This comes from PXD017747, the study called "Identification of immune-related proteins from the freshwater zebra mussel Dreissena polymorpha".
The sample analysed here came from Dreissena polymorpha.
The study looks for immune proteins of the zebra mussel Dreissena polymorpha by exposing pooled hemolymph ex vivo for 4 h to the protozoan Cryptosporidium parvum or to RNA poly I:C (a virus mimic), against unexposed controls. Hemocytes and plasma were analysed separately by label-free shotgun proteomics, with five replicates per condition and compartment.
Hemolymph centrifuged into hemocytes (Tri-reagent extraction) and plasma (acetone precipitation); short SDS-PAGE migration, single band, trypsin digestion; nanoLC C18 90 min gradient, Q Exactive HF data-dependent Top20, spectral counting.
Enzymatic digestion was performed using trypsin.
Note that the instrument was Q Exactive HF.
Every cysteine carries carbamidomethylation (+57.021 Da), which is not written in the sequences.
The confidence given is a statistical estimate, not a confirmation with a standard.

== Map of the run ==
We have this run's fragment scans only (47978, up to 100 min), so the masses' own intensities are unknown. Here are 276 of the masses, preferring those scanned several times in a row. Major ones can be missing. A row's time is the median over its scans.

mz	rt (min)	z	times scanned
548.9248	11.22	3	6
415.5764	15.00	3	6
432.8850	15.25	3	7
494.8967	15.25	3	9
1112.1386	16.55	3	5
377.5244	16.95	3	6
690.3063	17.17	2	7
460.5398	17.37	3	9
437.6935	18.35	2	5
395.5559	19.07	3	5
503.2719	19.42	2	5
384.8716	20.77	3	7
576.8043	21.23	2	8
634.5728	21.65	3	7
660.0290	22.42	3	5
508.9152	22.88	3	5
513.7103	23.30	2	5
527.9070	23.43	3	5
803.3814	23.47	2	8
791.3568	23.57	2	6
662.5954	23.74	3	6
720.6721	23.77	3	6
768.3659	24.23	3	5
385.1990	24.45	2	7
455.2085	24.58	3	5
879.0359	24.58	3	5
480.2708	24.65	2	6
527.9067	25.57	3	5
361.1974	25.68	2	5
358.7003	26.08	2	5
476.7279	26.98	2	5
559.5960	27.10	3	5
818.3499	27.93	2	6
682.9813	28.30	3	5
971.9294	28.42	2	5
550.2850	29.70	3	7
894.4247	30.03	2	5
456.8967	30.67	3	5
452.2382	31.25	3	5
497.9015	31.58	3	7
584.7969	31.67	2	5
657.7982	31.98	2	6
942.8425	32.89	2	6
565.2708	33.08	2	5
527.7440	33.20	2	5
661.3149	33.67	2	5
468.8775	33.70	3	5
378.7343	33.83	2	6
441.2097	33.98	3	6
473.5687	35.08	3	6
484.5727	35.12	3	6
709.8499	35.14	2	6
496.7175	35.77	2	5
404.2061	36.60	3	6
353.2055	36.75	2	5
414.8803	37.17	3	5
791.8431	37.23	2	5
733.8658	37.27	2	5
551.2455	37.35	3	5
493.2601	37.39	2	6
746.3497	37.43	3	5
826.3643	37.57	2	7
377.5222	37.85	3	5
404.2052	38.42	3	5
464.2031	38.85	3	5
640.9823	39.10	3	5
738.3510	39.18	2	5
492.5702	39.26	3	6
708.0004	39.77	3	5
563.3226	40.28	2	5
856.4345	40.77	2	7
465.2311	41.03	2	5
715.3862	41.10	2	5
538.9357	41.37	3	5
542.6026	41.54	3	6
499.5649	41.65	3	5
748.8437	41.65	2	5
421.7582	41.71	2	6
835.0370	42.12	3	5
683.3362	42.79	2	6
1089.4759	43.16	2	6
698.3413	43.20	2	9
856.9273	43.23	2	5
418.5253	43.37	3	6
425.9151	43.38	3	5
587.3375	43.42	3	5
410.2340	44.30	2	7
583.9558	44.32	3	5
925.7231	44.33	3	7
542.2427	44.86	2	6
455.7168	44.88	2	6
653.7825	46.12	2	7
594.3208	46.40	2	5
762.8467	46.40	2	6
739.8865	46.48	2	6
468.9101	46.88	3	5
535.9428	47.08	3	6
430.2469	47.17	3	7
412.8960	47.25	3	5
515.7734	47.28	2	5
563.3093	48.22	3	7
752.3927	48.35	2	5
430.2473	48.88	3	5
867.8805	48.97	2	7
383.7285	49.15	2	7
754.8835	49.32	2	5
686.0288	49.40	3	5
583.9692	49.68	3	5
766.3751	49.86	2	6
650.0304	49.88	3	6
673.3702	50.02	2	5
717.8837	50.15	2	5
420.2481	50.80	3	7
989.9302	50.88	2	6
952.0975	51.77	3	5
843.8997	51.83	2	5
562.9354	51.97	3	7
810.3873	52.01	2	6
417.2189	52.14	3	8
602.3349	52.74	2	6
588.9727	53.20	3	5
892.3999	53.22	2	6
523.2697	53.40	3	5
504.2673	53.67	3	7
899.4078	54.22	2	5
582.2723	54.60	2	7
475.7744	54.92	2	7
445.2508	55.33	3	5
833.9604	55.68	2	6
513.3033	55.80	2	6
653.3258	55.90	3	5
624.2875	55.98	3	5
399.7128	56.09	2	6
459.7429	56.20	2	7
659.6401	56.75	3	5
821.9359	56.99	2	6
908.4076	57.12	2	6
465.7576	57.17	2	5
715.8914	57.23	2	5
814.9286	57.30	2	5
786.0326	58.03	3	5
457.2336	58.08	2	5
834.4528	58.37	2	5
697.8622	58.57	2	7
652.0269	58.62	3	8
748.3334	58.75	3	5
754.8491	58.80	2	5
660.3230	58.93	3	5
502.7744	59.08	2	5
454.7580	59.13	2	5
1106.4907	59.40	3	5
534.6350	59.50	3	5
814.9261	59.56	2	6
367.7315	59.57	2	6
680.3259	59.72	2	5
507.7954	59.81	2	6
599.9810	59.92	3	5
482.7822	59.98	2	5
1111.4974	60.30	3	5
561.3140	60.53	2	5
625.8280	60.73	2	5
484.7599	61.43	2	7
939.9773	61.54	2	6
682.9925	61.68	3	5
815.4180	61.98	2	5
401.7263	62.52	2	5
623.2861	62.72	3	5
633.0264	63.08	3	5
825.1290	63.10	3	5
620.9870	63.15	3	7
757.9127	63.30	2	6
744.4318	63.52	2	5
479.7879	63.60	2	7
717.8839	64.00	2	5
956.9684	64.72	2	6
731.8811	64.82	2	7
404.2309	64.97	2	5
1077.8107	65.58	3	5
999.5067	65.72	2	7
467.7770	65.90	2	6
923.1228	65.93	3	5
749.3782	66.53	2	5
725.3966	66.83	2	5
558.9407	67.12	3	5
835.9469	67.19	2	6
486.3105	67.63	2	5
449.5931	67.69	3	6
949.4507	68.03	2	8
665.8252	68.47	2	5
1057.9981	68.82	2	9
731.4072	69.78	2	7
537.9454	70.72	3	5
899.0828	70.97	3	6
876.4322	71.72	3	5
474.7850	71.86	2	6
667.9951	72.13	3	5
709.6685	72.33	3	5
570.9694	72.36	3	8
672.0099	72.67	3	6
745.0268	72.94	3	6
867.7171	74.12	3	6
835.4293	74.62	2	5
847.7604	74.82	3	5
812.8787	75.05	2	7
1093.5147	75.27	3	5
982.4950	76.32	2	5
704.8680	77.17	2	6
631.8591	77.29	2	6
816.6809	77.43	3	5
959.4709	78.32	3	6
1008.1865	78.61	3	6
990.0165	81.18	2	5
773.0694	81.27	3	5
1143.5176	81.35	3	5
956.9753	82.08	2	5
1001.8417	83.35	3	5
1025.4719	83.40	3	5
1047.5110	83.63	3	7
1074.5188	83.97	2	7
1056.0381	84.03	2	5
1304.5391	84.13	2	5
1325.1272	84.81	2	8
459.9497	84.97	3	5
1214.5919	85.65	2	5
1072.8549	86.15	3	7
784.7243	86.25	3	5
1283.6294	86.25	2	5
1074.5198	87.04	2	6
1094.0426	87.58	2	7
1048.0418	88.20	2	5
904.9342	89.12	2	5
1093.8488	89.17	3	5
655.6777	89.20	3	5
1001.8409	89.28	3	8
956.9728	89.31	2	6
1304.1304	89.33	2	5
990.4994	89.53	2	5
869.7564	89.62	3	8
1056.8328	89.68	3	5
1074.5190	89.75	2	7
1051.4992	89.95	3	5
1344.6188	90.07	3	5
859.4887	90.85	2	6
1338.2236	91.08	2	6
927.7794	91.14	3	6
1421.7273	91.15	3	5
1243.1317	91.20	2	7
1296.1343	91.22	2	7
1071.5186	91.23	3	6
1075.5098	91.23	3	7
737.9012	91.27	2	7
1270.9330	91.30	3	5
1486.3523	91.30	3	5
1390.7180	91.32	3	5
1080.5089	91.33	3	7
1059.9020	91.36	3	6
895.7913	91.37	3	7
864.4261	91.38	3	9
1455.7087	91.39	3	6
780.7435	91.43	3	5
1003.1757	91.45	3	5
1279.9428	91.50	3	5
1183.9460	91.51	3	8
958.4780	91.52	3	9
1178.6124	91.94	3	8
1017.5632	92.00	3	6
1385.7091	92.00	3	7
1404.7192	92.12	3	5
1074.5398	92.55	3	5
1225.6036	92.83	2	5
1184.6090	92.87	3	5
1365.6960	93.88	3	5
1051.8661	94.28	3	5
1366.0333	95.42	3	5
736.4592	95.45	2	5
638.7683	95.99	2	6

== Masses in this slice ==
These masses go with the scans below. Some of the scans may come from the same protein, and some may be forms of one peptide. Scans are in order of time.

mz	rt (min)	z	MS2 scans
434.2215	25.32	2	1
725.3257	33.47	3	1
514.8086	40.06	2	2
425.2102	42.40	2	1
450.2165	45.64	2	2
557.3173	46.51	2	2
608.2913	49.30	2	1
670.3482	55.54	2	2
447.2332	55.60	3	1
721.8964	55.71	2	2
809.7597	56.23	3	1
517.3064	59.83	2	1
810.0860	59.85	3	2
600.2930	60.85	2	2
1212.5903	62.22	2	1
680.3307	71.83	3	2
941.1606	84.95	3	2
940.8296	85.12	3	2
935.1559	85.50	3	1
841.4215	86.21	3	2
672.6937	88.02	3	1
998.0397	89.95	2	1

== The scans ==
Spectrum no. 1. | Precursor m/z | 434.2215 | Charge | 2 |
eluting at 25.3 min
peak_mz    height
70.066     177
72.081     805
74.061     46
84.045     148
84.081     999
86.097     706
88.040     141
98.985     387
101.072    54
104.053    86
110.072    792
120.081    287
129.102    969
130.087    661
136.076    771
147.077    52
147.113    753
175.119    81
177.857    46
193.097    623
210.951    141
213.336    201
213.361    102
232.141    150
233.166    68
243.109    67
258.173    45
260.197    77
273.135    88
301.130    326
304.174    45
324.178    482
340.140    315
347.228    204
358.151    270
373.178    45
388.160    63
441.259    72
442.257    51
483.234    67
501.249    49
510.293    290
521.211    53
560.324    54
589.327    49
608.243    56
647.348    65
Possible peptides: {"GYHYSLK": 0.99}
Explained peaks: y1 (147.113), y2 (260.197), y3 (347.228), y4 (510.293), y5 (647.348), y5^2 (324.178), b3 (358.151), b4 (521.211), b5 (608.243), y1-18 (129.102), y1-17 (130.087), b3-18 (340.140), a2 (193.097), int. YH-28 (273.135), int. YH (301.130), int. HYS (388.160), immonium K-17 (84.081), immonium L/I (86.097), immonium H (110.072), immonium Y (136.076)

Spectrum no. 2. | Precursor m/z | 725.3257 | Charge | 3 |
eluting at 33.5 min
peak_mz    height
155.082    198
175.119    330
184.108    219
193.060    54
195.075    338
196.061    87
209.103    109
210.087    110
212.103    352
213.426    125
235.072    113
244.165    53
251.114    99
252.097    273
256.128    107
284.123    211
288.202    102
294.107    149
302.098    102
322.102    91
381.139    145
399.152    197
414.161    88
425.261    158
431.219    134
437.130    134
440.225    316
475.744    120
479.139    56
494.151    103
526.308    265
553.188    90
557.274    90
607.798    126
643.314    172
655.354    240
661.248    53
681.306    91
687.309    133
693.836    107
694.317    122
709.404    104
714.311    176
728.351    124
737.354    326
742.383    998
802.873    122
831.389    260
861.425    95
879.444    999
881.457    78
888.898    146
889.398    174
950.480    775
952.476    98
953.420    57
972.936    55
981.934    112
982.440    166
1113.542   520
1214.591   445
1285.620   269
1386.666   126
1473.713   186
Possible peptides: {"NPGEDGMSTATYAHSETHIR": 0.99}
Explained peaks: y1 (175.119), y2 (288.202), y3 (425.261), y4 (526.308), y5 (655.354), y6 (742.383), y7 (879.444), y7^2 (440.225), y8 (950.480), y8^2 (475.744), y9 (1113.542), y9^2 (557.274), y10 (1214.591), y10^2 (607.798), y11 (1285.620), y11^2 (643.314), y12 (1386.666), y12^2 (693.836), y13 (1473.713), y13^2 (737.354), y14^2 (802.873), y15^2 (831.389), y16^2 (888.898), y17^2 (953.420), y18^2 (981.934), y19^3 (687.309), b2 (212.103), y7-18 (861.425), y7-18^2 (431.219), y13-18^2 (728.351), y18-18^2 (972.936), b2-17 (195.075), b3-18 (251.114), b3-17 (252.097), b4-17 (381.139), b6-17 (553.188), a2 (184.108), int. PG (155.082), int. AH (209.103), int. PGE (284.123), int. GED (302.098), int. PGED (399.152), y16^2 M+1 (889.398), y18^2 M+1 (982.440)

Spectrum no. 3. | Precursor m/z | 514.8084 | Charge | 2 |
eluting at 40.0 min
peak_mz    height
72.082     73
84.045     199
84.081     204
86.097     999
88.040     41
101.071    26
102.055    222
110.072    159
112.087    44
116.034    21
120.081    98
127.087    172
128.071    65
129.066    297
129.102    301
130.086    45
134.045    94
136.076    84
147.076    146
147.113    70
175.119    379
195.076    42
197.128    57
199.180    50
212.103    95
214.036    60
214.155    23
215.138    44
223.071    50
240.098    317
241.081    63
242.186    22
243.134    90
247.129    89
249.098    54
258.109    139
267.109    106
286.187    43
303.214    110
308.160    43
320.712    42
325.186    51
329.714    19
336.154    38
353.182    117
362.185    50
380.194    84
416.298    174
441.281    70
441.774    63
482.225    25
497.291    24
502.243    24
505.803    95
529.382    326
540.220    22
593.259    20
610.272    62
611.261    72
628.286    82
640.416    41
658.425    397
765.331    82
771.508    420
Possible peptides: {"EQLELLKR": 0.95}
Explained peaks: y1 (175.119), y2 (303.214), y3 (416.298), y4 (529.382), y5 (658.425), y5^2 (329.714), y6 (771.508), b2 (258.109), y2-17 (286.187), y5-18 (640.416), y5-18^2 (320.712), y7-18^2 (441.281), y7-17^2 (441.774), b2-18 (240.098), b2-17 (241.081), b3-18 (353.182), b4-18 (482.225), a1 (102.055), p-18^2 (505.803), int. LE-28 (215.138), int. LK (242.186), int. LE (243.134), immonium E-18 (84.045), immonium K-17 (84.081), immonium L/I (86.097), immonium Q (101.071), immonium R-17 (112.087)

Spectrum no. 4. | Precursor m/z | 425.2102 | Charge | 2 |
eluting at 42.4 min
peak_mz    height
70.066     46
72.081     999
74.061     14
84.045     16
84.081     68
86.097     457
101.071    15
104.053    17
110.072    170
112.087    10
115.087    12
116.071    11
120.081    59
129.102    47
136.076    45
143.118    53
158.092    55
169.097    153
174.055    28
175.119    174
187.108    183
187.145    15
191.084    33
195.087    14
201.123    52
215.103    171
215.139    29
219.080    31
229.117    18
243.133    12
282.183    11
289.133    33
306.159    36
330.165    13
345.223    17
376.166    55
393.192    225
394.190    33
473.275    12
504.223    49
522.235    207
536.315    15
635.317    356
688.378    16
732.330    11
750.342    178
Possible peptides: {"VDLESMR": 0.99}
Explained peaks: y1 (175.119), y2 (306.159), y3 (393.192), y4 (522.235), y5 (635.317), y6 (750.342), b2 (215.103), y1-17 (158.092), y2-17 (289.133), y3-17 (376.166), y4-18 (504.223), y6-18 (732.330), a2 (187.108), int. SM-28 (191.084), int. DL-28 (201.123), int. LE-28 (215.139), int. SM (219.080), int. DL (229.117), int. LE (243.133), int. LES (330.165), immonium V (72.081), immonium E-18 (84.045), immonium L/I (86.097), immonium M (104.053), immonium R-17 (112.087)

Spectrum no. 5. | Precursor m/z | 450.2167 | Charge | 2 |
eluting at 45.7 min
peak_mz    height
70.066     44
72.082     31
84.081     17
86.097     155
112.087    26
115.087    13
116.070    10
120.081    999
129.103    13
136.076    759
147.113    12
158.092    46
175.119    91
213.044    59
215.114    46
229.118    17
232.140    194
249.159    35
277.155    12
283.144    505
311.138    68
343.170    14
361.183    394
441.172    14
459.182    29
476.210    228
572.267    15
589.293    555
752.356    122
Possible peptides: {"FYLDEGR": 0.99}
Explained peaks: y1 (175.119), y2 (232.140), y3 (361.183), y4 (476.210), y5 (589.293), y6 (752.356), b2 (311.138), y1-17 (158.092), y2-17 (215.114), y3-18 (343.170), y4-17 (459.182), y5-17 (572.267), a2 (283.144), int. LD (229.118), int. YL-28 (249.159), int. YL (277.155), immonium L/I (86.097), immonium R-17 (112.087), immonium F (120.081), immonium Y (136.076)

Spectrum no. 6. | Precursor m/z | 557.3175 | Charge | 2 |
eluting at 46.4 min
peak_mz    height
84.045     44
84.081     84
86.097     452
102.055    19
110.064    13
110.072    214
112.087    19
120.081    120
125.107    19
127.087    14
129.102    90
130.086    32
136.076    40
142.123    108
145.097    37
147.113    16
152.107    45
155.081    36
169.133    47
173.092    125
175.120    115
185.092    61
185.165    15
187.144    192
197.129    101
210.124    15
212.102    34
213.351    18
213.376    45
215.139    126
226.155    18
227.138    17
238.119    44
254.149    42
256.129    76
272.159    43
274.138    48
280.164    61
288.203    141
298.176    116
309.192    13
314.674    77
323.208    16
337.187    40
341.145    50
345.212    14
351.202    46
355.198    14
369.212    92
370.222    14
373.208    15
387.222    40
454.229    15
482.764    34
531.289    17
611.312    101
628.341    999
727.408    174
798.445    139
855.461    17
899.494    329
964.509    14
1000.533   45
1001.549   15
Possible peptides: {"LTTAVPNELR": 0.99}
Explained peaks: y1 (175.120), y2 (288.203), y4 (531.289), y5 (628.341), y5^2 (314.674), y6 (727.408), y7 (798.445), y8 (899.494), y9 (1000.533), b2 (215.139), b4 (387.222), y5-17 (611.312), b2-18 (197.129), b3-18 (298.176), b4-18 (369.212), a2 (187.144), int. TA-28 (145.097), int. TA-18 (155.081), int. TA (173.092), int. PN (212.102), int. TAV-18 (254.149), int. TTA-18 (256.129), int. TAV (272.159), int. TTA (274.138), int. PNE (341.145), int. TTAV (373.208), int. PNEL (454.229), immonium E-18 (84.045), immonium L/I (86.097), immonium E (102.055), immonium R-17 (112.087)

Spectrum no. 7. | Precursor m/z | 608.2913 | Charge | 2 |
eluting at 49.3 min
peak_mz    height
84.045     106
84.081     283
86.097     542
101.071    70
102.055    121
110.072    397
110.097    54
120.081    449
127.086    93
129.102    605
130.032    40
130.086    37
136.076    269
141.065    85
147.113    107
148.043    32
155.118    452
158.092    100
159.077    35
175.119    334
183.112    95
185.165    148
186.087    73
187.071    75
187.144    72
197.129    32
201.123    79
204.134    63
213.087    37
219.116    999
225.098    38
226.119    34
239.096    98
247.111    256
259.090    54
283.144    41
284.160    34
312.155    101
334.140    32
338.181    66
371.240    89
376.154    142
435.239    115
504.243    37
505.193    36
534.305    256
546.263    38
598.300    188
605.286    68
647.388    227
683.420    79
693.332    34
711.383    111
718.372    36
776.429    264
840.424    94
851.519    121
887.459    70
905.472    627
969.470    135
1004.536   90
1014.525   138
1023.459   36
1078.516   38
Possible peptides: {"M(ox)VEEIYLM(ox)R": 0.99}
Explained peaks: y1 (175.119), y3 (435.239), y4 (598.300), y5 (711.383), y6 (840.424), y7 (969.470), b2 (247.111), b3 (376.154), b4 (505.193), y1-17 (158.092), y3-64 (371.240), y4-64 (534.305), y5-64 (647.388), y6-64 (776.429), y7-64 (905.472), y8-64 (1004.536), b2-64 (183.112), b3-64 (312.155), b8-18 (1023.459), a2 (219.116), immonium E-18 (84.045), immonium L/I (86.097), immonium E (102.055), immonium Y (136.076)

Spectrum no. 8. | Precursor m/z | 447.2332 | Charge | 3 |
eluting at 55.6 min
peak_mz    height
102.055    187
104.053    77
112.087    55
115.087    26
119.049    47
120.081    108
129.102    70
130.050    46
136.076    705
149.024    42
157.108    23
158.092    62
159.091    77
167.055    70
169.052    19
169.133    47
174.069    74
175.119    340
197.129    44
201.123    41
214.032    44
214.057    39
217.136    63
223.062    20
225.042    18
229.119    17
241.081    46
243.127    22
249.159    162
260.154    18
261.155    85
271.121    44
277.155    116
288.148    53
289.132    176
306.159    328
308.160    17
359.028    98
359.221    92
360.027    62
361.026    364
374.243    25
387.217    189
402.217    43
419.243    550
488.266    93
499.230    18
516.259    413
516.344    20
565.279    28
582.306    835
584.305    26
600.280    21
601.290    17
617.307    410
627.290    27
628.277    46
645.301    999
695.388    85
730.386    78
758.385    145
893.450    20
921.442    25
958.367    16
Possible peptides: {"RMVEEIYLMR": 0.99}
Explained peaks: y1 (175.119), y2 (306.159), y3 (419.243), y4 (582.306), y5 (695.388), b2 (288.148), b3 (387.217), b4 (516.259), b5 (645.301), b6 (758.385), b7 (921.442), y1-18 (157.108), y1-17 (158.092), y2-17 (289.132), y3-17 (402.217), y4-17 (565.279), b2-17 (271.121), b4-17 (499.230), b5-18 (627.290), b5-17 (628.277), a2 (260.154), a3 (359.221), a4 (488.266), a5 (617.307), a6 (730.386), a7 (893.450), int. VE-28 (201.123), int. VE (229.119), int. IY-28 (249.159), int. IY (277.155), immonium E (102.055), immonium M (104.053), immonium R-17 (112.087), immonium Y (136.076)

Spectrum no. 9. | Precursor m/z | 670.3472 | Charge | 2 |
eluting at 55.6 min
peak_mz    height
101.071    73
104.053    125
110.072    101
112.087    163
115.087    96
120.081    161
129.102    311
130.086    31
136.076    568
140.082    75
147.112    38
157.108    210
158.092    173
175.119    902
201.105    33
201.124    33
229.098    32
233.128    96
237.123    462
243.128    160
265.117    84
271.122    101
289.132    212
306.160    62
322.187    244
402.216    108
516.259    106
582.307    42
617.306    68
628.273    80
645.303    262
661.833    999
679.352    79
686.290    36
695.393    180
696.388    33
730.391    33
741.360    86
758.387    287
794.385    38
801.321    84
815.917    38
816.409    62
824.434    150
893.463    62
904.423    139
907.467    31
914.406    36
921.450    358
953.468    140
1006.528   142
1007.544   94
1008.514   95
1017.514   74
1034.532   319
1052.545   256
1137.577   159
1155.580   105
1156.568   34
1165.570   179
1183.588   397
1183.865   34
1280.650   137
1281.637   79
The same neutral mass as scan 8, at another charge and at about the same time. Shared peaks include scan 8's b4, b5, b6, b7, y1, y2, y4 and y5.
Possible peptides: {"RMVEEIYLMR": 0.99}
Explained peaks: y1 (175.119), y2 (306.160), y4 (582.307), y5 (695.393), y6 (824.434), y7 (953.468), y8 (1052.545), y9 (1183.588), b4 (516.259), b5 (645.303), b6 (758.387), b7 (921.450), b8 (1034.532), b9 (1165.570), y1-18 (157.108), y1-17 (158.092), y2-17 (289.132), y3-17 (402.216), b2-17 (271.122), b5-17 (628.273), b6-17 (741.360), b7-17 (904.423), b8-17 (1017.514), a5 (617.306), a6 (730.391), a9 (1137.577), p-17^2 (661.833), immonium M (104.053), immonium R-17 (112.087), immonium Y (136.076)

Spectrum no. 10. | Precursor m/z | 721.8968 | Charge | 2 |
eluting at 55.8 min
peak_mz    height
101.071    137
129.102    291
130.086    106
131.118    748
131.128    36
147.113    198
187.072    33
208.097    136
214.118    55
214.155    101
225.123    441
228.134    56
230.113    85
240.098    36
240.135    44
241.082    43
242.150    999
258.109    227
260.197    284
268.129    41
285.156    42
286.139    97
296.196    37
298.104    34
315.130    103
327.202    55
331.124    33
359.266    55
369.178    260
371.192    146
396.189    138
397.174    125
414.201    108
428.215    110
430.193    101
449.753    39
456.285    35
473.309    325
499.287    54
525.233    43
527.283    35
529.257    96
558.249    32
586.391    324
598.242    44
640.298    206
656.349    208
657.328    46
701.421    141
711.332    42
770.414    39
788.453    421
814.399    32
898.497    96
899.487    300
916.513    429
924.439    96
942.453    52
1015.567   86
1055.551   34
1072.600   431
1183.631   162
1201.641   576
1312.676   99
Possible peptides: unidentified

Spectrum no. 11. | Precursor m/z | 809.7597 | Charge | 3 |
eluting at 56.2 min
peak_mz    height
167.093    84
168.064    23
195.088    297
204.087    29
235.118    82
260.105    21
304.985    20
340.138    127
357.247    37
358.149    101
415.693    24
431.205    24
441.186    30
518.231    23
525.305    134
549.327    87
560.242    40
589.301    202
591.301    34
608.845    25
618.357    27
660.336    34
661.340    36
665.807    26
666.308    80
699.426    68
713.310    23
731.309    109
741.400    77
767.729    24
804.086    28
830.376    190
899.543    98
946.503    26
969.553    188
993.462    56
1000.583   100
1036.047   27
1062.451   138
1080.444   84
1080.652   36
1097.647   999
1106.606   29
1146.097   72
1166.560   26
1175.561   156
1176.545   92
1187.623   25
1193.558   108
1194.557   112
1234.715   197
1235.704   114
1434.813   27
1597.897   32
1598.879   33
Possible peptides: {"HGYTTNGVYSIHPTSLWRPLK": 0.99}
Explained peaks: y3 (357.247), y5 (699.426), y7 (899.543), y8 (1000.583), y9 (1097.647), y9^2 (549.327), y10 (1234.715), y12 (1434.813), y13 (1597.897), b2 (195.088), b3 (358.149), b5 (560.242), b7 (731.309), b8 (830.376), b8^2 (415.693), b11 (1193.558), b12^2 (665.807), y10-18^2 (608.845), b3-18 (340.138), b4-18 (441.186), b7-18 (713.310), b10-18 (1062.451), b11-18 (1175.561), b11-17 (1176.545), a2 (167.093), p-17^3 (804.086), int. HP (235.118), int. PTSLWR (741.400), b11 M+1 (1194.557)

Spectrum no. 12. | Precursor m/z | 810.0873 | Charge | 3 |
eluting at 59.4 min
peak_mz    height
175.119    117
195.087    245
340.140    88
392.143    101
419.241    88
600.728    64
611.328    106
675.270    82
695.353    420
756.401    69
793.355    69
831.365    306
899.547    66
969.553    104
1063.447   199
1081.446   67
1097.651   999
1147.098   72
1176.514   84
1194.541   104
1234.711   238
Against scan 11, the neutral mass is about 0.98 Da heavier. The peaks in common include that scan's b2, y7, y9 and y10. Moved by the same mass: that scan's b8 to 831.365, b11 to 1194.541.
Possible peptides: {"HGYTTN(deam)GVYSIHPTSLWRPLK": 0.85, "other": 0.15}
Explained peaks: y7 (899.547), y9 (1097.651), y10 (1234.711), b2 (195.087), b6 (675.270), b8 (831.365), b10 (1081.446), b11 (1194.541), b3-18 (340.140), b10-18 (1063.447), b11-18 (1176.514)

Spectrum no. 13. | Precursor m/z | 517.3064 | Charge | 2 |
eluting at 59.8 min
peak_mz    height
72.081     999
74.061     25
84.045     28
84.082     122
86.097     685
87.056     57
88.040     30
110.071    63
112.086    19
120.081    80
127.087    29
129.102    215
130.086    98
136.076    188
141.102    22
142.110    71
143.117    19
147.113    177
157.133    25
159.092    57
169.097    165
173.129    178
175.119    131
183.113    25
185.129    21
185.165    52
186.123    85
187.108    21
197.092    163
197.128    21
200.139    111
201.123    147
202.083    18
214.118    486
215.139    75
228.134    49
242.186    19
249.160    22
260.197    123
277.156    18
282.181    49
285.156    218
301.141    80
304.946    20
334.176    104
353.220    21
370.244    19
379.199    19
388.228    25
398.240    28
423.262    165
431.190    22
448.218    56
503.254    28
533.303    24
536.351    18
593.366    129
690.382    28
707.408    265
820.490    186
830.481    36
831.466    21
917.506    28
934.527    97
Possible peptides: {"VNINGLYLK": 0.99}
Explained peaks: y1 (147.113), y2 (260.197), y3 (423.262), y4 (536.351), y5 (593.366), y6 (707.408), y7 (820.490), y8 (934.527), b2 (214.118), y1-18 (129.102), y1-17 (130.086), y2-18 (242.186), y6-17 (690.382), y8-17 (917.506), b2-17 (197.092), a2 (186.123), int. NI-28 (200.139), int. NI (228.134), int. LY-28 (249.160), int. LY (277.156), int. ING (285.156), int. GLY (334.176), int. INGL (398.240), int. NGLY (448.218), immonium V (72.081), immonium K-17 (84.082), immonium L/I (86.097), immonium N (87.056), immonium Y (136.076)

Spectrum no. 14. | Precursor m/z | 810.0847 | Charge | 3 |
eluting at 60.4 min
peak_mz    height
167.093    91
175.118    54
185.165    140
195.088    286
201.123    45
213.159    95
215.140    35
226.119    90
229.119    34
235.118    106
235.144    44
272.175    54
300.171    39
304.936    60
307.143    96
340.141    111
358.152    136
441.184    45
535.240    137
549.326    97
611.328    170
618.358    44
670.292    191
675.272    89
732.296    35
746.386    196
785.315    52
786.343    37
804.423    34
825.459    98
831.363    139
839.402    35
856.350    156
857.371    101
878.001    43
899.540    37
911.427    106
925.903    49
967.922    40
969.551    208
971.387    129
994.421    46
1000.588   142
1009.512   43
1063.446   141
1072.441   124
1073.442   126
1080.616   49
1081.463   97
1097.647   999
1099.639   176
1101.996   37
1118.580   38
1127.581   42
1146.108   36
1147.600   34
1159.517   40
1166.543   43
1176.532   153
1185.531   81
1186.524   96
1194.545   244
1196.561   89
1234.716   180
Same precursor as scan 12. The peaks in common include scan 12's b2, b6, b8, b10, b11, y7, y9 and y10.
Possible peptides: {"HGYTTN(deam)GVYSIHPTSLWRPLK": 0.95}
Explained peaks: y7 (899.540), y8 (1000.588), y9 (1097.647), y9^2 (549.326), y10 (1234.716), y20^2 (1146.108), b2 (195.088), b3 (358.152), b6 (675.272), b7 (732.296), b8 (831.363), b9 (994.421), b10 (1081.463), b11 (1194.545), y9-17 (1080.616), b3-18 (340.141), b4-18 (441.184), b10-18 (1063.446), b11-18 (1176.532), a2 (167.093), a11 (1166.543), int. SI (201.123), int. HP (235.118), int. LW-28 (272.175), int. LW (300.171)

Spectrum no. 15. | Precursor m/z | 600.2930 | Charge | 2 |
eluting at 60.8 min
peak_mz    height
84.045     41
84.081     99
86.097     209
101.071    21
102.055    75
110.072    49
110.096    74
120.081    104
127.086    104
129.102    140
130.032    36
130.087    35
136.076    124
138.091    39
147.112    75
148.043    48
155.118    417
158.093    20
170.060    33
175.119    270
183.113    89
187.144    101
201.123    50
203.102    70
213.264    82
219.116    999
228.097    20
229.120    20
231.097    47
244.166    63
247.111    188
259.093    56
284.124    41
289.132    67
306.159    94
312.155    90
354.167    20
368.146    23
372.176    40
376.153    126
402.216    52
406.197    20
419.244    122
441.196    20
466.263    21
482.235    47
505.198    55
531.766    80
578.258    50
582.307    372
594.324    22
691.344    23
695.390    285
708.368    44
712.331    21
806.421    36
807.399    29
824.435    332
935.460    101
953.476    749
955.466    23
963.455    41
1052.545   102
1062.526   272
Against scan 7, the neutral mass is about 16.00 Da lighter. Recurring here: scan 7's b2, b3, b4 and y1. Shifted by that mass: scan 7's y3 to 419.244, y4 to 582.307, y5 to 695.390, y6 to 824.435, y7 to 953.476.
Possible peptides: {"M(ox)VEEIYLMR": 0.99}
Explained peaks: y1 (175.119), y2 (306.159), y3 (419.244), y4 (582.307), y5 (695.390), y6 (824.435), y7 (953.476), y8 (1052.545), b2 (247.111), b3 (376.153), b4 (505.198), y1-17 (158.093), y2-17 (289.132), y3-17 (402.216), y6-18 (806.421), y6-17 (807.399), y7-18 (935.460), b2-64 (183.113), b3-64 (312.155), b4-64 (441.196), a2 (219.116), int. VE-28 (201.123), int. VE (229.120), int. EE-28 (231.097), int. EE (259.093), int. EEI-18 (354.167), int. EEI (372.176), int. EIY (406.197), immonium E-18 (84.045), immonium L/I (86.097), immonium E (102.055), immonium Y (136.076)

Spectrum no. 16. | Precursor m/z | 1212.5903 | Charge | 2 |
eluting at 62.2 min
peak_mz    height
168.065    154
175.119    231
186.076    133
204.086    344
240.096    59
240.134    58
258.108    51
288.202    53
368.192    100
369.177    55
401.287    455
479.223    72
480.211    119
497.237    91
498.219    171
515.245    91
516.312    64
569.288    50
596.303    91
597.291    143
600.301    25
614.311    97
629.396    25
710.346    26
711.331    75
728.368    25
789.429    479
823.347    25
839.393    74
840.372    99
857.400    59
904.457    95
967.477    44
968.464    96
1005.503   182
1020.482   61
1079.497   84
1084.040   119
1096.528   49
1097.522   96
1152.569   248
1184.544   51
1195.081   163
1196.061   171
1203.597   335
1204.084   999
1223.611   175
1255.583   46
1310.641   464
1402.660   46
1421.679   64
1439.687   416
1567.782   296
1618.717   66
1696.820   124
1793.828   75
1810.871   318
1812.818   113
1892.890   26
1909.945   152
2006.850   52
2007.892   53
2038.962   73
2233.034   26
Possible peptides: {"QEKEVNEKESAFTDCLDLLR": 0.99}
Explained peaks: y1 (175.119), y2 (288.202), y3 (401.287), y4 (516.312), y5 (629.396), y6 (789.429), y7 (904.457), y8 (1005.503), y9 (1152.569), y10 (1223.611), y11 (1310.641), y12 (1439.687), y13 (1567.782), y14 (1696.820), y15 (1810.871), y16 (1909.945), y17 (2038.962), y18^2 (1084.040), b2 (258.108), b4 (515.245), b5 (614.311), b6 (728.368), b7 (857.400), b12^2 (710.346), y12-18 (1421.679), y15-17 (1793.828), y16-17 (1892.890), b2-18 (240.096), b3-18 (368.192), b3-17 (369.177), b4-18 (497.237), b4-17 (498.219), b5-18 (596.303), b5-17 (597.291), b6-17 (711.331), b7-18 (839.393), b7-17 (840.372), b8-18 (967.477), b8-17 (968.464), b9-18 (1096.528), b9-17 (1097.522), b10-17 (1184.544), b11-17 (1255.583), b12-17 (1402.660), b14-17 (1618.717), b17-17 (2006.850), b19-17 (2233.034), p-18^2 (1203.597), p-17^2 (1204.084)

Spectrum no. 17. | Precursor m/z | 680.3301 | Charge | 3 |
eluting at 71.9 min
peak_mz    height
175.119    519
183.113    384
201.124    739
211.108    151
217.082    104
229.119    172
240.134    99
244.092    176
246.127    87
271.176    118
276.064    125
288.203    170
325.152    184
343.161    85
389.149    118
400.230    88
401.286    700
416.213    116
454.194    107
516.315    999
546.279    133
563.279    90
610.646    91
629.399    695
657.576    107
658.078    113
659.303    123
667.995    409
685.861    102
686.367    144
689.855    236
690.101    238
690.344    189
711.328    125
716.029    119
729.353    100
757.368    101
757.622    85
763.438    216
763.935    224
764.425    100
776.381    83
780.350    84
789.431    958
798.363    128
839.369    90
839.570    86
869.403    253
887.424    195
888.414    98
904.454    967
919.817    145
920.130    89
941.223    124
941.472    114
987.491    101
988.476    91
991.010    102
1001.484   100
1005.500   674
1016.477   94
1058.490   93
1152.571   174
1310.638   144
Against scan 16, the neutral mass is about 385.20 Da lighter. Recurring here: that scan's y3, y4, y5, y6, y7, y8, y9 and y11. Moved by the same mass: that scan's b5 to 229.119 (b2 here), b6 to 343.161 (b3 here).
Possible peptides: {"EVNEKESAFTDCLDLLR": 0.99}
Explained peaks: y1 (175.119), y2 (288.203), y3 (401.286), y4 (516.315), y5 (629.399), y6 (789.431), y7 (904.454), y8 (1005.500), y9 (1152.571), y11 (1310.638), b2 (229.119), b3 (343.161), y2-17 (271.176), y8-18 (987.491), y8-17 (988.476), b2-18 (211.108), b3-18 (325.152), b4-18 (454.194), b6-18 (711.328), b7-18 (798.363), b8-18 (869.403), b9-18 (1016.477), a2 (201.124), int. ES (217.082), int. NE (244.092), int. DC (276.064), int. DCL (389.149), int. KESA (416.213)

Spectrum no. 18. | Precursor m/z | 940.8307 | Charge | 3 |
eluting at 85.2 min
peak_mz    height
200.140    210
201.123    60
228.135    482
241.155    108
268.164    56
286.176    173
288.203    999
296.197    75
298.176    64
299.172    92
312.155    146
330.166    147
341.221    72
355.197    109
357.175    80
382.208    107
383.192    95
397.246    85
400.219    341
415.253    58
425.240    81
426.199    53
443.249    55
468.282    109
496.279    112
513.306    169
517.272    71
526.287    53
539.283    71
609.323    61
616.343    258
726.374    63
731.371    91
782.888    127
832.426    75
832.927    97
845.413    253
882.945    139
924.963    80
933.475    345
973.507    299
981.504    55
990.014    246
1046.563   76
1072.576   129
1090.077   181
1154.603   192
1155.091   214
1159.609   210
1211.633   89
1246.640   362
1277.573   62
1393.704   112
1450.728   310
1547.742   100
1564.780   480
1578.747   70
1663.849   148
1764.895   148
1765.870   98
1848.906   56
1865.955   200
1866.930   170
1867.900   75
Possible peptides: {"TALNIESLITTVNGFSSVKNDVNDIR": 0.99}
Explained peaks: y2 (288.203), y4 (517.272), y5 (616.343), y6 (731.371), y7 (845.413), y8 (973.507), y9 (1072.576), y10 (1159.609), y11 (1246.640), y12 (1393.704), y13 (1450.728), y14 (1564.780), y14^2 (782.888), y15 (1663.849), y15^2 (832.426), y16 (1764.895), y16^2 (882.945), y17 (1865.955), y17^2 (933.475), y18^2 (990.014), y19^2 (1046.563), y20^2 (1090.077), y21^2 (1154.603), b3 (286.176), b4 (400.219), b5 (513.306), y14-17 (1547.742), y17-17 (1848.906), y17-17^2 (924.963), y18-17^2 (981.504), b3-18 (268.164), b4-18 (382.208), b4-17 (383.192), b5-17 (496.279), int. LN-28 (200.140), int. SL (201.123), int. LN (228.135), int. ALN (299.172), int. IES-18 (312.155), int. IES (330.166), int. LNI (341.221), int. NIE (357.175), int. SLIT (415.253), int. IESL (443.249), y15^2 M+1 (832.927)

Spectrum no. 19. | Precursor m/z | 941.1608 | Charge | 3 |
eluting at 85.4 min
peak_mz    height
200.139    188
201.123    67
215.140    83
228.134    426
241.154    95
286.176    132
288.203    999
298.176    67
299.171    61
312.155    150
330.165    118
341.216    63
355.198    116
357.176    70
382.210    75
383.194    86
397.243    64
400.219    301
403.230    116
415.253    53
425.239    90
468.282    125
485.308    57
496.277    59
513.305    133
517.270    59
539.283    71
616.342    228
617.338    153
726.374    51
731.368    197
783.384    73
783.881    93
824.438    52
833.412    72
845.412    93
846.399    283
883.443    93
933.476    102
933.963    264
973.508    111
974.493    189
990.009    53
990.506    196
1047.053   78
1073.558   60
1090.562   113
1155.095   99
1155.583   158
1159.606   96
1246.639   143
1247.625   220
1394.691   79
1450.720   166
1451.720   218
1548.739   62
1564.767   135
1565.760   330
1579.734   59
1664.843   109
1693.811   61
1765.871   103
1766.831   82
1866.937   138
Against scan 18, this peptide measures about 0.99 Da heavier. Recurring here: that scan's b3, b4, b5, y2, y4, y5 and y6. Moved by the same mass: that scan's y7 to 846.399, y8 to 974.493, y9 to 1073.558, y11 to 1247.625, y12 to 1394.691.
Possible peptides: {"TALNIESLITTVNGFSSVKN(deam)DVNDIR": 0.80, "TALNIESLITTVN(deam)GFSSVKNDVNDIR": 0.05, "other": 0.15}
The doubt is over which residue is modified.
Explained peaks under the best match: y2 (288.203), y3 (403.230), y4 (517.270), y5 (616.342), y6 (731.368), y7 (846.399), y8 (974.493), y9 (1073.558), y11 (1247.625), y12 (1394.691), y13 (1451.720), y14 (1565.760), y14^2 (783.384), y15 (1664.843), y16 (1765.871), y16^2 (883.443), y17 (1866.937), y17^2 (933.963), y18^2 (990.506), y19^2 (1047.053), y20^2 (1090.562), y21^2 (1155.095), b3 (286.176), b4 (400.219), b5 (513.305), y14-17 (1548.739), b4-18 (382.210), b4-17 (383.194), b5-17 (496.277), a5 (485.308), int. LN-28 (200.139), int. SL (201.123), int. IT (215.140), int. LN (228.134), int. ALN (299.171), int. IES-18 (312.155), int. IES (330.165), int. LNI (341.216), int. NIE (357.176), int. SLIT (415.253), y14^2 M+1 (783.881)

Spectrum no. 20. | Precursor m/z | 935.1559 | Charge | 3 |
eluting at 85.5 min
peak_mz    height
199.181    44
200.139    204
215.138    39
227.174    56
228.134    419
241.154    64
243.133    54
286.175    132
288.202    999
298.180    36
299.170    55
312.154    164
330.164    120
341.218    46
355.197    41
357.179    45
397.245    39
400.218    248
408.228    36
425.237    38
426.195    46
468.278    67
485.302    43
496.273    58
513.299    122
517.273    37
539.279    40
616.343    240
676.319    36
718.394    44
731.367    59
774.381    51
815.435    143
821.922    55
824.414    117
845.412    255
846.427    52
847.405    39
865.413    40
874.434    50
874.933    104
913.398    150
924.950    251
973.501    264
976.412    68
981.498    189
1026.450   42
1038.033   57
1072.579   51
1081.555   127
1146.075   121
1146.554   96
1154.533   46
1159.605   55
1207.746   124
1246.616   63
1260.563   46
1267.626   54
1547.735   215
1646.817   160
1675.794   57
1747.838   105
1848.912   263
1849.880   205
Against scan 18, this peptide measures about 17.02 Da lighter. The peaks in common include that scan's y4, y5, y6, y7, y8, y9, y10 and y11. Shifted by that mass, divided by the ion's charge: scan 18's y14 to 1547.735, y14^2 to 774.381, y15 to 1646.817, y16 to 1747.838, y16^2 to 874.434.
Possible peptides: {"TALNIESLITTVN(-nh3)GFSSVKNDVNDIR": 0.70, "other": 0.30}
Explained peaks: y2 (288.202), y4 (517.273), y5 (616.343), y6 (731.367), y7 (845.412), y8 (973.501), y9 (1072.579), y10 (1159.605), y11 (1246.616), y14 (1547.735), y14^2 (774.381), y15 (1646.817), y16 (1747.838), y16^2 (874.434), y17 (1848.912), y17^2 (924.950), y18^2 (981.498), y19^2 (1038.033), y20^2 (1081.555), y21^2 (1146.075), b3 (286.175), b4 (400.218), b5 (513.299), y6-18^2 (357.179), y16-18^2 (865.413), b5-17 (496.273), int. LI-28 (199.181), int. LN-28 (200.139), int. IT (215.138), int. LI (227.174), int. LN (228.134), int. IE (243.133), int. ALN (299.170), int. IES-18 (312.154), int. IES (330.164), int. LNI (341.218), y16^2 M+1 (874.933)

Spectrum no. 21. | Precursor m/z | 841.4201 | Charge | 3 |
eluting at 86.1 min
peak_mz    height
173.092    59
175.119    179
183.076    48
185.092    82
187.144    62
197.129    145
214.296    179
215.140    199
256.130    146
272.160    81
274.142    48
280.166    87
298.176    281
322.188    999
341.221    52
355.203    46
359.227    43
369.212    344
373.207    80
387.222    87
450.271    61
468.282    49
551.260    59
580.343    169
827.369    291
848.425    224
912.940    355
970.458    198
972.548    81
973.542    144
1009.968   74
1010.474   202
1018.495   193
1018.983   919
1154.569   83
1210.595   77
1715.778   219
Compared with scan 6, the neutral mass is about 1408.62 Da heavier. Recurring here: scan 6's b2, b4 and y1. Moved by the same mass, divided by the ion's charge: scan 6's y5^2 to 1018.983 (y16^2 here).
Possible peptides: {"LTTAVPN(deam)ELRIELEDFENDFR": 0.99}
Explained peaks: y1 (175.119), y2 (322.188), y4 (551.260), y6 (827.369), y13^2 (848.425), y14^2 (912.940), y15^2 (970.458), y16^2 (1018.983), y19^2 (1154.569), b2 (215.140), b4 (387.222), y16-18^2 (1009.968), y16-17^2 (1010.474), b2-18 (197.129), b3-18 (298.176), b4-18 (369.212), b5-18 (468.282), a2 (187.144), a4 (359.227), int. TA (173.092), int. TTA-18 (256.130), int. TAV (272.160), int. TTA (274.142), int. TTAV (373.207)

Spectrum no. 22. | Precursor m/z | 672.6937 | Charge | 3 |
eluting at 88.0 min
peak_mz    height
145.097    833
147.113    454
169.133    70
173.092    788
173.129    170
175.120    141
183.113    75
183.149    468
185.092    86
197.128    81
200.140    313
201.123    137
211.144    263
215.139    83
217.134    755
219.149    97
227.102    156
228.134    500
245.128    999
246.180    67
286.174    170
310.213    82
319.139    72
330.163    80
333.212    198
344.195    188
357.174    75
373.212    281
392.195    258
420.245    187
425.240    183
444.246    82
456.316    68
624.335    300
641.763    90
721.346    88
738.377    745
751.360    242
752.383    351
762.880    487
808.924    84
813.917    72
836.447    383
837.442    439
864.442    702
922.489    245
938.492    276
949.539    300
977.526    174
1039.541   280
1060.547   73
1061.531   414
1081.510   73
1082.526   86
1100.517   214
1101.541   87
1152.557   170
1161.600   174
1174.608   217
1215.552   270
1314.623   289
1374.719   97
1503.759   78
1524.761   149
Possible peptides: {"TALNIESLITTVNGFSSVK plus a sodium ion in place of a proton (+21.982 Da), site not determined": 0.90}
Explained peaks: y1 (147.113), y2 (246.180), y3 (333.212), y4 (420.245), y6 (624.335), y7 (738.377), y8 (837.442), y9 (938.492), y10 (1039.541), y14 (1503.759), y14^2 (752.383), y15^2 (808.924), y17^2 (922.489), b2 (173.092), b3 (286.174), b7 (751.360), b8 (864.442), b9 (977.526), y7-17 (721.346), b11-18 (1161.600), b13-18 (1374.719), a2 (145.097), a8 (836.447), int. SL-28 (173.129), int. SL-18 (183.113), int. IT-18 (197.128), int. LN-28 (200.140), int. SL (201.123), int. IT (215.139), int. LN (228.134), int. NGF (319.139)

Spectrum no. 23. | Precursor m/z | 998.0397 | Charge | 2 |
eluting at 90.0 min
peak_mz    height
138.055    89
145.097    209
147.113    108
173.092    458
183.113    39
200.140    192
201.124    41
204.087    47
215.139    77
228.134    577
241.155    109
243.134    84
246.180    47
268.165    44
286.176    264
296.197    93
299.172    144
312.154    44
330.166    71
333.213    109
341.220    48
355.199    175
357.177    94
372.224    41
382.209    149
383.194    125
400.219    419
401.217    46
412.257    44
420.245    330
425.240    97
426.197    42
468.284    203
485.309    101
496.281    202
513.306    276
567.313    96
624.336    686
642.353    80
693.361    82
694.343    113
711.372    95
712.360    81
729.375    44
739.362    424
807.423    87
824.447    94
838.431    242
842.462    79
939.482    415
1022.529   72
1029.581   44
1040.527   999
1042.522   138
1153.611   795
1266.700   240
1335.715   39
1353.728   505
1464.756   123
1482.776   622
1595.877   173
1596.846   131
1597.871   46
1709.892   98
Relative to scan 22, this peptide measures about 20.99 Da lighter. Shared peaks include that scan's b2, b3, y1, y2, y3, y4 and y6. Shifted by that mass: that scan's y14 to 1482.776.
Possible peptides: {"TALNIESLITTVN(deam)GFSSVK": 0.99}
Explained peaks: y1 (147.113), y2 (246.180), y3 (333.213), y4 (420.245), y5 (567.313), y6 (624.336), y7 (739.362), y8 (838.431), y9 (939.482), y10 (1040.527), y11 (1153.611), y12 (1266.700), y13 (1353.728), y14 (1482.776), y16 (1709.892), b2 (173.092), b3 (286.176), b4 (400.219), b5 (513.306), b6 (642.353), b7 (729.375), b8 (842.462), y13-18 (1335.715), y14-18 (1464.756), b3-18 (268.165), b4-18 (382.209), b4-17 (383.194), b5-17 (496.281), b7-18 (711.372), b8-18 (824.447), a2 (145.097), a4 (372.224), a5 (485.309), int. SL-18 (183.113), int. LN-28 (200.140), int. SL (201.124), int. IT (215.139), int. LN (228.134), int. IE (243.134), int. ALN (299.172), int. IES-18 (312.154), int. IES (330.166), int. LNI (341.220), int. NIE (357.177), int. ALNI (412.257)

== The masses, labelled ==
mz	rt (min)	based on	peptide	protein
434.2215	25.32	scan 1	GYHYSLK	a variant or close relative of Fibrinogen C-terminal domain-containing protein (A0A9D4RXT6)
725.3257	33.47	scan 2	NPGEDGMSTATYAHSETHIR	Fibrinogen C-terminal domain-containing protein (A0A9D4RXT6)
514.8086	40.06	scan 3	EQLELLKR	Fibrinogen C-terminal domain-containing protein (A0A9D4RXT6)
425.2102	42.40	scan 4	VDLESMR	Fibrinogen C-terminal domain-containing protein (A0A9D4RXT6)
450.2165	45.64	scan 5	FYLDEGR	VWFA domain-containing protein (A0A9D4R4U5)
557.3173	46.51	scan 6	LTTAVPNELR	Fibrinogen C-terminal domain-containing protein (A0A9D4RXT6)
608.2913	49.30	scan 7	M(ox)VEEIYLM(ox)R	Fibrinogen C-terminal domain-containing protein (A0A9D4RXT6)
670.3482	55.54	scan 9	RMVEEIYLMR	Fibrinogen C-terminal domain-containing protein (A0A9D4RXT6)
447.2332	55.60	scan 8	RMVEEIYLMR	Fibrinogen C-terminal domain-containing protein (A0A9D4RXT6)
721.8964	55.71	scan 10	unknown	-
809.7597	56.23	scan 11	HGYTTNGVYSIHPTSLWRPLK	Fibrinogen C-terminal domain-containing protein (A0A9D4RXT6)
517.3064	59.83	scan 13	VNINGLYLK	Fibrinogen C-terminal domain-containing protein (A0A9D4RXT6)
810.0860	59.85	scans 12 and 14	HGYTTN(deam)GVYSIHPTSLWRPLK	Fibrinogen C-terminal domain-containing protein (A0A9D4RXT6)
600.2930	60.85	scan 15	M(ox)VEEIYLMR	Fibrinogen C-terminal domain-containing protein (A0A9D4RXT6)
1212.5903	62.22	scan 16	QEKEVNEKESAFTDCLDLLR	Fibrinogen C-terminal domain-containing protein (A0A9D4RXT6)
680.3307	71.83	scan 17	EVNEKESAFTDCLDLLR	Fibrinogen C-terminal domain-containing protein (A0A9D4RXT6)
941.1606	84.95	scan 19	TALNIESLITTVNGFSSVKN(deam)DVNDIR (site uncertain)	Fibrinogen C-terminal domain-containing protein (A0A9D4RXT6)
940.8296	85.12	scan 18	TALNIESLITTVNGFSSVKNDVNDIR	Fibrinogen C-terminal domain-containing protein (A0A9D4RXT6)
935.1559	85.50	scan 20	TALNIESLITTVN(-nh3)GFSSVKNDVNDIR (uncertain)	Fibrinogen C-terminal domain-containing protein (A0A9D4RXT6), if the peptide is right
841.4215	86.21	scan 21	LTTAVPN(deam)ELRIELEDFENDFR	Fibrinogen C-terminal domain-containing protein (A0A9D4RXT6)
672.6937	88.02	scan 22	TALNIESLITTVNGFSSVK plus a sodium ion in place of a proton (+21.982 Da), site not determined	Fibrinogen C-terminal domain-containing protein (A0A9D4RXT6)
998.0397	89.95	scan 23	TALNIESLITTVN(deam)GFSSVK	Fibrinogen C-terminal domain-containing protein (A0A9D4RXT6)

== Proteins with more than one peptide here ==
- Scans 1, 2, 3, 4, 6, 7, 8, 9, 11, 12, 13, 14, 15, 16, 17, 18, 19, 21, 22 and 23: 14 peptides of Fibrinogen C-terminal domain-containing protein (DPMN_008971, A0A9D4RXT6) or of its close relatives. Scan 20 may belong here too.